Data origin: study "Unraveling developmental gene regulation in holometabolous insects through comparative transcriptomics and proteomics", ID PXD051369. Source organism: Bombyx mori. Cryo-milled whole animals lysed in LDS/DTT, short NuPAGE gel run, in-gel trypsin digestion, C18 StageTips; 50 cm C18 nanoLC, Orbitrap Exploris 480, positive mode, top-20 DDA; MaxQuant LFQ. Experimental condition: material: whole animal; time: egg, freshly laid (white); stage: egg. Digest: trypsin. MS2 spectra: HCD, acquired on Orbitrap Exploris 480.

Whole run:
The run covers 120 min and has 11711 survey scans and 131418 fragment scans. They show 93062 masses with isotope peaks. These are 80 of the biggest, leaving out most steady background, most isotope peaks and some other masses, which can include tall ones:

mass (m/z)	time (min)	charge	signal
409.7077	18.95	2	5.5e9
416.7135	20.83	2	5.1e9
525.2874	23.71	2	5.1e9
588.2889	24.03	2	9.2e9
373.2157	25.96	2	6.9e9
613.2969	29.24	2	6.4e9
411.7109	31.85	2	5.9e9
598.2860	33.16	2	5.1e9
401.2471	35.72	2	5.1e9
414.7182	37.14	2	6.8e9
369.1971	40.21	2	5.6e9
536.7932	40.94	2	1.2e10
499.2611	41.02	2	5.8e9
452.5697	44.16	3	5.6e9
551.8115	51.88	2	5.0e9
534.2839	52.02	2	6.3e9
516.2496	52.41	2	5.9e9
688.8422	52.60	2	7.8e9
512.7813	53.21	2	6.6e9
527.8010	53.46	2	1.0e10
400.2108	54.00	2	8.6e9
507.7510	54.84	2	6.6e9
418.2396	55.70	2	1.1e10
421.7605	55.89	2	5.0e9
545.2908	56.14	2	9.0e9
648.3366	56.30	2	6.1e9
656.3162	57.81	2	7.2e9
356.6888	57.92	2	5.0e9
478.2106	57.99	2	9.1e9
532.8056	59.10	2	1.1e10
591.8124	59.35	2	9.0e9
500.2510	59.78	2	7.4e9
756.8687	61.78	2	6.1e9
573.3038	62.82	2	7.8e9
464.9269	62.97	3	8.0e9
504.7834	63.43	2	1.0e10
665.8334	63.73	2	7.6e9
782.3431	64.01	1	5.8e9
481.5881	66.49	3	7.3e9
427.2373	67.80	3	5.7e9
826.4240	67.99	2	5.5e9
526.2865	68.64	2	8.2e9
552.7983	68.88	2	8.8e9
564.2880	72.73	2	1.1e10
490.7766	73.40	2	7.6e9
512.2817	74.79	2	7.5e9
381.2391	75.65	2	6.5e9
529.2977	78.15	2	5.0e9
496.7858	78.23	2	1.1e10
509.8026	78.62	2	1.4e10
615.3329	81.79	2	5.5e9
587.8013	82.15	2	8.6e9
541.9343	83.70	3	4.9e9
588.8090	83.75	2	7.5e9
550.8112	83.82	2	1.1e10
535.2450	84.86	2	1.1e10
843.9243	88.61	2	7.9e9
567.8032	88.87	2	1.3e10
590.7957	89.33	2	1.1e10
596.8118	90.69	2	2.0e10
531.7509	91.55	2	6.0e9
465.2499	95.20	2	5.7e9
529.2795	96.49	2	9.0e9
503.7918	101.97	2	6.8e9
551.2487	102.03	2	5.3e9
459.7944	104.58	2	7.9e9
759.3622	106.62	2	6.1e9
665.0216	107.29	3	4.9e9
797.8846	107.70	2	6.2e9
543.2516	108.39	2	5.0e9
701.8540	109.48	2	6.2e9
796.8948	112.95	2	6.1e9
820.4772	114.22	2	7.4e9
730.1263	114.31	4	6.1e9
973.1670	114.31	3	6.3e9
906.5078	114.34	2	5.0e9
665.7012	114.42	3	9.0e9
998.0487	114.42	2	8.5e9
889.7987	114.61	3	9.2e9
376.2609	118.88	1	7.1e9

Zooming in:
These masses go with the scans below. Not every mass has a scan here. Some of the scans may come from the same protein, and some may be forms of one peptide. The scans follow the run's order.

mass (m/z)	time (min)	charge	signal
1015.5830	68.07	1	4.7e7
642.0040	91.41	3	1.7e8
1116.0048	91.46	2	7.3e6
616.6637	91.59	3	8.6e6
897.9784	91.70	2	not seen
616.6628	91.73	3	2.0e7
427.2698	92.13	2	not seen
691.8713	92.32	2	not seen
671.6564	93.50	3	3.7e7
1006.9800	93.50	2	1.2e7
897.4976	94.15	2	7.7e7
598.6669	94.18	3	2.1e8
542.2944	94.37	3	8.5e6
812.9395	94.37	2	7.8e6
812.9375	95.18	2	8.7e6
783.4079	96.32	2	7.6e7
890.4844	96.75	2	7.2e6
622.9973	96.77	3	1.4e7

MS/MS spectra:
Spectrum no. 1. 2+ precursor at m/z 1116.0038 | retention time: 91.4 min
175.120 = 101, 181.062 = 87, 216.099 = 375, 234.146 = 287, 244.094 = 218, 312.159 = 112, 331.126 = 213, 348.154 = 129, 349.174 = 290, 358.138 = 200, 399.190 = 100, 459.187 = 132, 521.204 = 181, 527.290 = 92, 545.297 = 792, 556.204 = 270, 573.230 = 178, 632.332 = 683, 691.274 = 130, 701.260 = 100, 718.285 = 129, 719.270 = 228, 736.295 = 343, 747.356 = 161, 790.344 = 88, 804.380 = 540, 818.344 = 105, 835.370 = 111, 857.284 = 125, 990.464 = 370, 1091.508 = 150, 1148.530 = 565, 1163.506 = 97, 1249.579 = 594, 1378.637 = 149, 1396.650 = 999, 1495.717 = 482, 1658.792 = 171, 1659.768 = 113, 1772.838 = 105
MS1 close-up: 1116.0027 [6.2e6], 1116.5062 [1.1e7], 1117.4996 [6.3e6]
Peptide: SQDQNYVFTGTWGDSPVDSK (99%)
Matched peaks: 216.099 b2; 234.146 y2; 244.094 internal QD; 312.159 internal PVD; 331.126 b3; 349.174 y3; 358.138 internal DQN; 399.190 internal DSPV; 459.187 b4; 521.204 internal DQNY; 527.290 y5-H2O; 545.297 y5; 556.204 b5-NH3; 573.230 b5; 632.332 y6; 718.285 b6-H2O; 719.270 b6-NH3; 736.295 b6; 747.356 y7; 804.380 y8; 818.344 b7-NH3; 835.370 b7; 990.464 y9; 1091.508 y10; 1148.530 y11; 1249.579 y12; 1378.637 y13-H2O; 1396.650 y13; 1495.717 y14; 1658.792 y15; 1772.838 y16

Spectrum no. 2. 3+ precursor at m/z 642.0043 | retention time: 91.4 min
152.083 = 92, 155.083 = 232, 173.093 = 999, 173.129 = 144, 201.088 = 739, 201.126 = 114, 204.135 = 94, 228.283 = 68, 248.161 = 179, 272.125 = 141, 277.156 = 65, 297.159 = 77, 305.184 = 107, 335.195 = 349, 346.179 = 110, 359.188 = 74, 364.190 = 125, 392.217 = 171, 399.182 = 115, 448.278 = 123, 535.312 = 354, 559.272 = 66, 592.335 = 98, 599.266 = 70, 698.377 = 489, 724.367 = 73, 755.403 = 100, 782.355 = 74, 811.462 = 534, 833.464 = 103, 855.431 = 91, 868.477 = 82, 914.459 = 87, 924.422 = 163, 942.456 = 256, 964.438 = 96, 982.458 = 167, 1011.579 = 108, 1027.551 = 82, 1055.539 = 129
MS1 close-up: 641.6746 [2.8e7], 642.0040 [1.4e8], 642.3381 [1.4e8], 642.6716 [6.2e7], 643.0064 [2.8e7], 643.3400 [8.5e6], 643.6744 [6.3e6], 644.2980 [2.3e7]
Peptide: none found

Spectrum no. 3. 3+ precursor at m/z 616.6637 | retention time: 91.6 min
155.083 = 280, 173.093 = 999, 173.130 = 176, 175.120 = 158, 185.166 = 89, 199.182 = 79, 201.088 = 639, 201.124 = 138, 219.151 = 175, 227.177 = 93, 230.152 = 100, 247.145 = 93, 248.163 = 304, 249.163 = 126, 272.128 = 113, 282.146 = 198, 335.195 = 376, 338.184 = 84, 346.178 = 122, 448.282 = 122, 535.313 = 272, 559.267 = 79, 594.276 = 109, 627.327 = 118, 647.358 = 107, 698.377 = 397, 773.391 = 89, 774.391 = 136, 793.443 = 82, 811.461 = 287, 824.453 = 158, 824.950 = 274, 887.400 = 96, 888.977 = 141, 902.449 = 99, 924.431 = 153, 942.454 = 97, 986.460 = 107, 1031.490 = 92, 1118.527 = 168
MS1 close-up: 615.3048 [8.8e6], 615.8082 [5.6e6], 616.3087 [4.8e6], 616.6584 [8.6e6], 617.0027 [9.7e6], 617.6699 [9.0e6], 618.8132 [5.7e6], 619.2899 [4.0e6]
Peptide: AEAMRPAQS(-h2o)ILYSLSTK (75%)
Matched peaks: 173.093 a2; 173.130 internal SL-CO; 199.182 internal IL-CO; 201.088 b2; 201.124 internal SL; 227.177 internal IL; 230.152 y2-H2O; 248.163 y2; 272.128 b3; 335.195 y3; 448.282 y4; 535.313 y5; 559.267 b5; 698.377 y6; 811.461 y7; 824.453 y15^2+; 824.950 y15^2+ M+1; 888.977 y16^2+

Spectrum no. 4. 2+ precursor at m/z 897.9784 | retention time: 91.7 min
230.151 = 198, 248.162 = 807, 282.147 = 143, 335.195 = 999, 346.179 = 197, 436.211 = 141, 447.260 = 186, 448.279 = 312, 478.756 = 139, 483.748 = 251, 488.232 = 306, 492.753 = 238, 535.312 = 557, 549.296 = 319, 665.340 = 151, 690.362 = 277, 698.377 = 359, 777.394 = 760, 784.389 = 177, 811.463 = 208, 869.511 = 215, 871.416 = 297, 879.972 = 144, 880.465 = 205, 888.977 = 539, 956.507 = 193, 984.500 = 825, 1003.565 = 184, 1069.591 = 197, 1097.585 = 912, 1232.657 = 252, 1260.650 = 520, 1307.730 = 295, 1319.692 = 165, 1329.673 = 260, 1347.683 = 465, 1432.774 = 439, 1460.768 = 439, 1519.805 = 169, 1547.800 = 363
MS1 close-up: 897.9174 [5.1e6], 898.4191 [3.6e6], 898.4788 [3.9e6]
Peptide: EAMRPAQSILYSLSTK (98%)
Matched peaks: 230.151 y2-H2O; 248.162 y2; 335.195 y3; 436.211 b8^2+; 448.279 y4; 483.748 b9-H2O^2+; 488.232 b4; 492.753 b9^2+; 535.312 y5; 549.296 b10^2+; 665.340 b12-H2O^2+; 698.377 y6; 784.389 b7; 811.463 y7; 871.416 b8; 888.977 prec-H2O^2+; 956.507 a9; 984.500 b9; 1069.591 a10; 1097.585 b10; 1232.657 a11; 1260.650 b11; 1307.730 y12; 1319.692 a12; 1329.673 b12-H2O; 1347.683 b12; 1432.774 a13; 1460.768 b13; 1519.805 a14; 1547.800 b14

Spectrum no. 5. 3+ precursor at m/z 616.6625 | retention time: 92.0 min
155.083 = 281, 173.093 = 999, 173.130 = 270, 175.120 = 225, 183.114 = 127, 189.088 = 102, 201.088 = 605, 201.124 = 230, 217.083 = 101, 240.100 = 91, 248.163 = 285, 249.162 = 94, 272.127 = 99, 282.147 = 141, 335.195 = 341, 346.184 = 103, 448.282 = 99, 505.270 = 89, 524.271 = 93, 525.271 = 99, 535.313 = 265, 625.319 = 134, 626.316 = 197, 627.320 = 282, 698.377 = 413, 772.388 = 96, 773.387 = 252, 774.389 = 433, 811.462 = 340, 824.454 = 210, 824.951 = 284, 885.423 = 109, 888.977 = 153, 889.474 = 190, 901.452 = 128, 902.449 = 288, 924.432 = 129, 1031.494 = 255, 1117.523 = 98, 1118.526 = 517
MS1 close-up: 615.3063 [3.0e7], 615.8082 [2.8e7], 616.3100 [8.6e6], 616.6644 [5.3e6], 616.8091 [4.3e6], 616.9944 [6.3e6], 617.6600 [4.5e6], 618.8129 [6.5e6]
Against scan 4, this peptide measures about 53.02 Da heavier. The peaks in common include scan 4's y2, y3, y4, y5, y6 and y7.
Peptide: AEAMRPAQS(-h2o)ILYSLSTK (80%)
Matched peaks: 173.093 a2; 173.130 internal SL-CO; 183.114 internal S(-h2o)I; 189.088 internal ST; 201.088 b2; 201.124 internal SL; 248.163 y2; 272.127 b3; 335.195 y3; 448.282 y4; 535.313 y5; 698.377 y6; 811.462 y7; 824.454 y15^2+; 824.951 y15^2+ M+1; 888.977 y16^2+; 889.474 y16^2+ M+1

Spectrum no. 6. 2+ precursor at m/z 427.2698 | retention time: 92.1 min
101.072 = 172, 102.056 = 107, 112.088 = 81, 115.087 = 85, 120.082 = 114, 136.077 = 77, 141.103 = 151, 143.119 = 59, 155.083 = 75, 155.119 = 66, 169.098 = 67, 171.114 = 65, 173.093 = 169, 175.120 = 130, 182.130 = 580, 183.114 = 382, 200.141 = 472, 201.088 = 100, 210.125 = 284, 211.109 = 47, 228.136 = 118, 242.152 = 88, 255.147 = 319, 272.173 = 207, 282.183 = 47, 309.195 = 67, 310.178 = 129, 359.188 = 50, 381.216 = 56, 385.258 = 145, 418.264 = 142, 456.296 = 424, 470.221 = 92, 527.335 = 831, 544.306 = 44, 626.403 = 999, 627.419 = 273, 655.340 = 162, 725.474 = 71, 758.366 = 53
Peptide: QVVAALPR (99%)
Matched peaks: 101.072 a1; 112.088 imm R-NH3; 143.119 internal VA-CO; 171.114 internal VA; 175.120 y1; 200.141 a2; 210.125 b2-H2O; 211.109 b2-NH3; 228.136 b2; 242.152 internal VAA; 255.147 y2-NH3; 272.173 y2; 282.183 internal ALP; 309.195 b3-H2O; 310.178 b3-NH3; 381.216 b4-NH3; 385.258 y3; 418.264 prec-H2O^2+; 456.296 y4; 527.335 y5; 626.403 y6; 725.474 y7

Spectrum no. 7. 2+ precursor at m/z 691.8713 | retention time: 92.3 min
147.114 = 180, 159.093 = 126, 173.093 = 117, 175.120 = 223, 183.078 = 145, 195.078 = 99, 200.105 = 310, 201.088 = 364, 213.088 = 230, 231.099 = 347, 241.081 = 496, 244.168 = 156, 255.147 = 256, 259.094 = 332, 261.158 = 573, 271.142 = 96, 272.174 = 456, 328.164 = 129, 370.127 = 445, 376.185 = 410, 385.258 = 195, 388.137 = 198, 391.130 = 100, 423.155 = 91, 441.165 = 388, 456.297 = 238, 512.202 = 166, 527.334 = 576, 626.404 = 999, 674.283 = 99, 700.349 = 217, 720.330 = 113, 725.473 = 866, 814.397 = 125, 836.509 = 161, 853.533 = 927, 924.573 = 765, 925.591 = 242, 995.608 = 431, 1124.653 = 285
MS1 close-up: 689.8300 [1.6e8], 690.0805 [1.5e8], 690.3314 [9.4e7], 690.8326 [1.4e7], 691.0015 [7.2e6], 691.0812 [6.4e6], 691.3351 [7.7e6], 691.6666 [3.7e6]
Relative to scan 6, this peptide measures about 529.20 Da heavier. Shared peaks include scan 6's y1, y2, y3, y4, y5, y6 and y7.
Peptide: EEEAAQVVAALPR (99%)
Matched peaks: 173.093 internal EA-CO; 175.120 y1; 183.078 internal EA-H2O; 200.105 internal AQ; 201.088 internal EA; 231.099 a2; 241.081 b2-H2O; 255.147 y2-NH3; 259.094 b2; 271.142 internal AAQ; 272.174 y2; 370.127 b3-H2O; 385.258 y3; 388.137 b3; 441.165 b4-H2O; 456.297 y4; 512.202 b5-H2O; 527.334 y5; 626.404 y6; 725.473 y7; 836.509 y8-NH3; 853.533 y8; 924.573 y9; 995.608 y10; 1124.653 y11

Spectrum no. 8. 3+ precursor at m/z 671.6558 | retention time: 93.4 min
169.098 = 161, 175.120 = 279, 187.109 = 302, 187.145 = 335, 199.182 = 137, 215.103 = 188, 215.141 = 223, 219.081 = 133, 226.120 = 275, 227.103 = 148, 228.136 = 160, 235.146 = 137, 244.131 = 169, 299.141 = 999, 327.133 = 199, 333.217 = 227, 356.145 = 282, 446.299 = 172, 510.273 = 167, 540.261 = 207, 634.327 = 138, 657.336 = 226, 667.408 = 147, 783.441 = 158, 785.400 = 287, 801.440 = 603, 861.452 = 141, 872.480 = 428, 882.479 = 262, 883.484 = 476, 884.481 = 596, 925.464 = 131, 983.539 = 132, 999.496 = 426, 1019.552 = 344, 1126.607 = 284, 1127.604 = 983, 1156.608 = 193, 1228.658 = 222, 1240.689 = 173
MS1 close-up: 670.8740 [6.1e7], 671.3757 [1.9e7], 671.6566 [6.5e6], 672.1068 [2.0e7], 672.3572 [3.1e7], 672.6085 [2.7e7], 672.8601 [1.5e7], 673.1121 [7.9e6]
Peptide: YYEAN(deam)MIKDVQFTYAR (90%)
Matched peaks: 175.120 y1; 299.141 a2; 327.133 b2; 510.273 y4; 657.336 y5; 785.400 y6; 884.481 y7; 925.464 y15^2+; 999.496 y8; 1127.604 y9; 1240.689 y10

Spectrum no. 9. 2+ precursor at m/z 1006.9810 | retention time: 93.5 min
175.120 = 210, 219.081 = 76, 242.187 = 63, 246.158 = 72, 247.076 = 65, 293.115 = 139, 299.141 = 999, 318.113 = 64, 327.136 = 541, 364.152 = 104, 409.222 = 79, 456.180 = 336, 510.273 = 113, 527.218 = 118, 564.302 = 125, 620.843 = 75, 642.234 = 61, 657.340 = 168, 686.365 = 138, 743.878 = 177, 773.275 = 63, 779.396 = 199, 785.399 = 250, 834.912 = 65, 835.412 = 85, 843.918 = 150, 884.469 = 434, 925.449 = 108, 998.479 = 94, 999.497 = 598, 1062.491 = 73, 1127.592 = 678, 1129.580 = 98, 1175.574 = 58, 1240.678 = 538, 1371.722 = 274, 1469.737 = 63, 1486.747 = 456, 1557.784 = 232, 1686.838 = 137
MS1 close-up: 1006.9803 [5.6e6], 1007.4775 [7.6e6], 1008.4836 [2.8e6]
Same neutral mass as scan 8, in a different charge state and at about the same time. The peaks in common include that scan's y4, y5, y6, y7, y8, y9, y10 and y15^2+.
Peptide: YYEAN(deam)MIKDVQFTYAR (99%)
Matched peaks: 175.120 y1; 219.081 internal N(deam)M-CO; 242.187 internal IK; 246.158 y2; 247.076 internal N(deam)M; 293.115 internal YE; 299.141 a2; 318.113 internal AN(deam)M; 327.136 b2; 364.152 internal YEA; 409.222 y3; 456.180 b3; 510.273 y4; 527.218 b4; 564.302 y9^2+; 620.843 y10^2+; 657.340 y5; 686.365 y11^2+; 743.878 y12^2+; 779.396 y13^2+; 785.399 y6; 834.912 y14-H2O^2+; 835.412 y14-H2O^2+ M+1; 843.918 y14^2+; 884.469 y7; 925.449 y15^2+; 999.497 y8; 1127.592 y9; 1240.678 y10; 1371.722 y11; 1486.747 y12; 1557.784 y13; 1686.838 y14

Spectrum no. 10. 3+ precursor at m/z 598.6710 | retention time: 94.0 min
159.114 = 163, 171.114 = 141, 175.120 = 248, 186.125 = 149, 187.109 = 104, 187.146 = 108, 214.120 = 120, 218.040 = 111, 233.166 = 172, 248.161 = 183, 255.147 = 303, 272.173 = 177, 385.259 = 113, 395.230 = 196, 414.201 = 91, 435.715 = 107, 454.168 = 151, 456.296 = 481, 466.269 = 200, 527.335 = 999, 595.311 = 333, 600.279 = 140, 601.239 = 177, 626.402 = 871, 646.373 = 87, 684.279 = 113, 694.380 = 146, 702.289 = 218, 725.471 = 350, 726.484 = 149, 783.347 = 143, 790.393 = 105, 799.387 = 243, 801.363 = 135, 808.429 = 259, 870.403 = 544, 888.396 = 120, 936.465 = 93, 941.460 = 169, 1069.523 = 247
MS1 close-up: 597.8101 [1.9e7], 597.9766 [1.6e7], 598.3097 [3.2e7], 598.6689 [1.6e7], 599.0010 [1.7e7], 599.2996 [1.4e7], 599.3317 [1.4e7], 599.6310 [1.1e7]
Against scan 7, this peptide measures about 411.26 Da heavier. Shared peaks include scan 7's y1, y2, y3, y4, y5, y6 and y7. Shifted by that mass: scan 7's b3 to 799.387 (b6 here).
Peptide: (ac)-KIQEEEAAQVVAALPR (90%)
Matched peaks: 171.114 b1; 175.120 y1; 255.147 y2-NH3; 272.173 y2; 385.259 y3; 395.230 b3-NH3; 435.715 b7^2+; 456.296 y4; 527.335 y5; 626.402 y6; 725.471 y7; 799.387 b6; 941.460 b8; 1069.523 b9

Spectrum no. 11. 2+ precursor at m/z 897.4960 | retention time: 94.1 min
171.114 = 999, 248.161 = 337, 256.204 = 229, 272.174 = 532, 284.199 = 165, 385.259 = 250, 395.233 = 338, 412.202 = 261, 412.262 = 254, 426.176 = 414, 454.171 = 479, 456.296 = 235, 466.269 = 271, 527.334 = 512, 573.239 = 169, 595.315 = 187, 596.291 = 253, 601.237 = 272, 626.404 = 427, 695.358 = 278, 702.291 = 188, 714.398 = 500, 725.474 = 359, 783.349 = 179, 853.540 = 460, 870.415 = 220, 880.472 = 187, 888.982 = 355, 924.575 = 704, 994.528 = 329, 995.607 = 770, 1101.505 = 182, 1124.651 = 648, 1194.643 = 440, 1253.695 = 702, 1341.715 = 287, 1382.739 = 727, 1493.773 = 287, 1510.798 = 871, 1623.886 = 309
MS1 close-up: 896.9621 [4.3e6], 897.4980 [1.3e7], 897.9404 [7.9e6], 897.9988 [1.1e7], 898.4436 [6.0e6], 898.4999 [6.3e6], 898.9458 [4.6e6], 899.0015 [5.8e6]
Same neutral mass as scan 10, at another charge and at about the same time. Shared peaks include scan 10's b1, y2, y3, y4, y5, y6 and y7.
Peptide: (ac)-KIQEEEAAQVVAALPR (90%)
Matched peaks: 171.114 b1; 256.204 a2; 272.174 y2; 284.199 b2; 385.259 y3; 395.233 b3-NH3; 412.262 b3; 456.296 y4; 527.334 y5; 626.404 y6; 725.474 y7; 853.540 y8; 888.982 prec-NH3^2+; 924.575 y9; 995.607 y10; 1124.651 y11; 1253.695 y12; 1382.739 y13; 1493.773 y14-NH3; 1510.798 y14; 1623.886 y15

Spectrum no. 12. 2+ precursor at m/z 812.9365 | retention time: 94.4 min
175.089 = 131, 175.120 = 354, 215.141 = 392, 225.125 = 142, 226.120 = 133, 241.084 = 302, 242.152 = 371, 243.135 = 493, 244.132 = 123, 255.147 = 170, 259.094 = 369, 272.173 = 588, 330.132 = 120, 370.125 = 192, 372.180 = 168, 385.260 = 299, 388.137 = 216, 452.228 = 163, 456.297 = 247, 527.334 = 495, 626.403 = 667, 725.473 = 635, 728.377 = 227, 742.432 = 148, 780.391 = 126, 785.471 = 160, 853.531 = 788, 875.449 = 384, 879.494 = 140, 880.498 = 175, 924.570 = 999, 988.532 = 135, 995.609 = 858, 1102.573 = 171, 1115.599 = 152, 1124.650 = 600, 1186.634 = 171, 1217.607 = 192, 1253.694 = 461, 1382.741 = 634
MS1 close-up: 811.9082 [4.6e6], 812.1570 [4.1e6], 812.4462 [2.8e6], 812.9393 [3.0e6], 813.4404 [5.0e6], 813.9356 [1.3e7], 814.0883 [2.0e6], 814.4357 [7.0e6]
Relative to scan 7, the neutral mass is about 242.13 Da heavier. The peaks in common include that scan's y4, y5, y6, y7, y8, y9, y10 and y11.
Peptide: IQ(deam)EEEAAQVVAALPR (90%)
Matched peaks: 175.120 y1; 215.141 a2; 225.125 b2-H2O; 241.084 internal Q(deam)E-H2O; 242.152 internal VAA; 243.135 b2; 255.147 y2-NH3; 259.094 internal Q(deam)E; 272.173 y2; 330.132 internal EEA; 370.125 internal Q(deam)EE-H2O; 372.180 b3; 385.260 y3; 388.137 internal Q(deam)EE; 456.297 y4; 527.334 y5; 626.403 y6; 725.473 y7; 853.531 y8; 924.570 y9; 995.609 y10; 1124.650 y11; 1253.694 y12; 1382.741 y13

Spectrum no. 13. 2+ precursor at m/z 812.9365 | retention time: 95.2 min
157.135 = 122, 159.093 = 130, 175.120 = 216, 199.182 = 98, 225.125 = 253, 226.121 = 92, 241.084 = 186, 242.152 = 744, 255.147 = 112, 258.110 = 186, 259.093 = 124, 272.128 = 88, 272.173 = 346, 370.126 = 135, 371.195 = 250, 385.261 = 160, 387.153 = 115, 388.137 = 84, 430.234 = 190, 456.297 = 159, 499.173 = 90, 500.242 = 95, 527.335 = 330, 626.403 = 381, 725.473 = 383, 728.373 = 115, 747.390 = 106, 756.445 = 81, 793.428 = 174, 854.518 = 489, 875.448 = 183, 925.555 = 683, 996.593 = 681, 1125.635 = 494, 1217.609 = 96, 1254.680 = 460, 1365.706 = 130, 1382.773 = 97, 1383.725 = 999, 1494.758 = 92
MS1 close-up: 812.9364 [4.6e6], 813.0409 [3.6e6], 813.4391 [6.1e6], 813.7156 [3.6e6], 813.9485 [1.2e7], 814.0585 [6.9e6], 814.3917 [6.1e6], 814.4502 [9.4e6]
Same precursor as scan 12. A modification may sit on another residue here, which would move the fragments between the two sites. Recurring here: scan 12's y1, y2, y3, y4, y5, y6 and y7.
Peptide: IQEEEAAQ(deam)VVAALPR (99%)
Matched peaks: 175.120 y1; 225.125 b2-NH3; 241.084 internal EE-H2O; 242.152 b2; 255.147 y2-NH3; 258.110 internal QE; 259.093 internal EE; 272.128 internal EAA; 272.173 y2; 370.126 internal EEE-H2O; 371.195 b3; 385.261 y3; 387.153 internal QEE; 388.137 internal EEE; 456.297 y4; 500.242 b4; 527.335 y5; 626.403 y6; 725.473 y7; 747.390 y14-H2O^2+; 854.518 y8; 925.555 y9; 996.593 y10; 1125.635 y11; 1254.680 y12; 1365.706 y13-H2O; 1383.725 y13; 1494.758 y14-NH3

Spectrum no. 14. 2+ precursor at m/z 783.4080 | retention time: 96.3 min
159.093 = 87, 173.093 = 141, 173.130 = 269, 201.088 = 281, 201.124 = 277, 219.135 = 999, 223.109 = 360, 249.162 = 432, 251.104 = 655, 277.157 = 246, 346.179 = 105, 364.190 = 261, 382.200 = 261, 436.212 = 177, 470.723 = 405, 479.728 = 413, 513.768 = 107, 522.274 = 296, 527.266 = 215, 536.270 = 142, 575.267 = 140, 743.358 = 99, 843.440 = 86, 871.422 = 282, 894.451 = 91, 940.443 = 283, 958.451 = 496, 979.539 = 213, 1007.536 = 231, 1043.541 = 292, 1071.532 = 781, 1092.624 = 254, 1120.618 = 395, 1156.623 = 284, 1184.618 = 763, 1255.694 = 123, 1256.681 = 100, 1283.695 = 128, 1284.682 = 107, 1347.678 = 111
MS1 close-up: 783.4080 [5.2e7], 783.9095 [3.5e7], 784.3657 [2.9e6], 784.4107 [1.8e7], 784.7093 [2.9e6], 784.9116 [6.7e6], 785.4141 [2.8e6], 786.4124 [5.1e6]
Peptide: AEAM(ox)RPAQSILYSL (99%)
Matched peaks: 173.093 a2; 201.088 b2; 201.124 y2-H2O; 219.135 y2; 223.109 internal YS-CO; 249.162 internal LY-CO; 251.104 internal YS; 277.157 internal LY; 364.190 y3-H2O; 382.200 y3; 436.212 b8^2+; 470.723 b9-H2O^2+; 479.728 b9^2+; 527.266 b10-H2O^2+; 536.270 b10^2+; 575.267 b5; 743.358 b7; 871.422 b8; 894.451 b9-CH4SO; 940.443 b9-H2O; 958.451 b9; 1007.536 b10-CH4SO; 1043.541 a10; 1071.532 b10; 1120.618 b11-CH4SO; 1156.623 a11; 1184.618 b11; 1347.678 b12

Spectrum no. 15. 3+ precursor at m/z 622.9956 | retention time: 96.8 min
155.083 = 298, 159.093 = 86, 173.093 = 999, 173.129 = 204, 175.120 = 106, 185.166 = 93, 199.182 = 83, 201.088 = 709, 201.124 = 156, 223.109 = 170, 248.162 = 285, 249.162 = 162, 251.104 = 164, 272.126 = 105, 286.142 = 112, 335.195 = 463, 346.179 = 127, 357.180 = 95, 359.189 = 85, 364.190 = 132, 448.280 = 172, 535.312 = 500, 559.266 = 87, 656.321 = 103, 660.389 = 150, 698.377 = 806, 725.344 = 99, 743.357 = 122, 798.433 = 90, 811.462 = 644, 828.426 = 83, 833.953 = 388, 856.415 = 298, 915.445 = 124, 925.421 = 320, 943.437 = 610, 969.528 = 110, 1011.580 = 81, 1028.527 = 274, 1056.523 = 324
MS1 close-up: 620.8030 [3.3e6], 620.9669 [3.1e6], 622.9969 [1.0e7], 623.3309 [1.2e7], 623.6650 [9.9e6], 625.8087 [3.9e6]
Relative to scan 4, the neutral mass is about 72.02 Da heavier. The peaks in common include that scan's y2, y3, y4, y5, y6 and y7. Shifted by that mass: that scan's b8 to 943.437 (b9 here), b9 to 1056.523 (b10 here).
Peptide: AEAMRPAQ(deam)SILYSLSTK (98%)
Matched peaks: 173.093 a2; 173.129 internal SI-CO; 201.088 b2; 201.124 internal SI; 223.109 internal YS-CO; 248.162 y2; 251.104 internal YS; 272.126 b3; 335.195 y3; 346.179 internal LYS-H2O; 359.189 internal AMR; 364.190 internal LYS; 448.280 y4; 535.312 y5; 559.266 b5; 656.321 b6; 698.377 y6; 798.433 y14^2+; 811.462 y7; 833.953 y15^2+; 915.445 a9; 925.421 b9-H2O; 943.437 b9; 1011.580 y9; 1028.527 a10; 1056.523 b10

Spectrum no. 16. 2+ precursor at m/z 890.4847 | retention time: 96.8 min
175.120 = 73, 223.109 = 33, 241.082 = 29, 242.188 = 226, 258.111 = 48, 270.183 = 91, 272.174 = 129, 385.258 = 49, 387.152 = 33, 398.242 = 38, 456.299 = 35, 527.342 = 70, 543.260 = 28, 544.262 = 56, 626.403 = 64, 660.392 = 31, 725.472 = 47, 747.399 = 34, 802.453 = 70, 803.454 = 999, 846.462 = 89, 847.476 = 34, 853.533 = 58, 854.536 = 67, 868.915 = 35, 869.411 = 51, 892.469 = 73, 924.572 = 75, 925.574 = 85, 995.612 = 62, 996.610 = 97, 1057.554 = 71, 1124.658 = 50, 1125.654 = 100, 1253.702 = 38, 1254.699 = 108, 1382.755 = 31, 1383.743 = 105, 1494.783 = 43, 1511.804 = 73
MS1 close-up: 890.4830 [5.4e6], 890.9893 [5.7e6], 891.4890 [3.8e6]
Compared with scan 11, this peptide measures about 14.02 Da lighter. Shared peaks include that scan's y6, y7, y8, y9, y10, y11, y12 and y13. Moved by the same mass: scan 11's b2 to 270.183, b3 to 398.242.
Peptide: K(fo)IQEEEAAQVVAALPR (85%); alternatively (fo)-KIQEEEAAQVVAALPR (5%)
Matched peaks for the first candidate: 175.120 y1; 242.188 a2; 270.183 b2; 272.174 y2; 385.258 y3; 387.152 internal QEE; 398.242 b3; 456.299 y4; 527.342 y5; 626.403 y6; 725.472 y7; 747.399 y14-NH3^2+; 803.454 y15-H2O^2+; 853.533 y8; 924.572 y9; 925.574 y9 M+1; 995.612 y10; 1124.658 y11; 1253.702 y12; 1382.755 y13

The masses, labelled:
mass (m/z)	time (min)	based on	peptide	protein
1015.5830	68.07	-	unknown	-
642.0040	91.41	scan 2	unknown	-
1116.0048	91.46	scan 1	SQDQNYVFTGTWGDSPVDSK	a variant or close relative of VG
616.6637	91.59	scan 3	AEAMRPAQS(-h2o)ILYSLSTK (uncertain)	a variant or close relative of VG, if the peptide is right
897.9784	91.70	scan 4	EAMRPAQSILYSLSTK	a variant or close relative of VG
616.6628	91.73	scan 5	AEAMRPAQS(-h2o)ILYSLSTK (uncertain)	a variant or close relative of VG, if the peptide is right
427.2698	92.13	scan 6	QVVAALPR	a variant or close relative of VG
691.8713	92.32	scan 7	EEEAAQVVAALPR	a variant or close relative of VG
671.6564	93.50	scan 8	YYEAN(deam)MIKDVQFTYAR	a variant or close relative of VG
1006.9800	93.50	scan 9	YYEAN(deam)MIKDVQFTYAR	a variant or close relative of VG
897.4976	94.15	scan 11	(ac)-KIQEEEAAQVVAALPR	a variant or close relative of VG
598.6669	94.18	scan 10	(ac)-KIQEEEAAQVVAALPR	a variant or close relative of VG
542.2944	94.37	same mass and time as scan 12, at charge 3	IQ(deam)EEEAAQVVAALPR	a variant or close relative of VG
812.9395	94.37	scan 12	IQ(deam)EEEAAQVVAALPR	a variant or close relative of VG
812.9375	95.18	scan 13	IQEEEAAQ(deam)VVAALPR	a variant or close relative of VG
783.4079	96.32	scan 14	AEAM(ox)RPAQSILYSL	a variant or close relative of VG
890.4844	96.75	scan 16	K(fo)IQEEEAAQVVAALPR (site uncertain)	a variant or close relative of VG
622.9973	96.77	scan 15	AEAMRPAQ(deam)SILYSLSTK	a variant or close relative of VG

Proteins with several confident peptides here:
- Scans 1, 4, 6, 7, 8, 9, 10, 11, 12, 13, 14, 15 and 16: 9 peptides of Vitellogenin (VG, Q27309) or of its close relatives. Scans 3 and 5 may belong here too.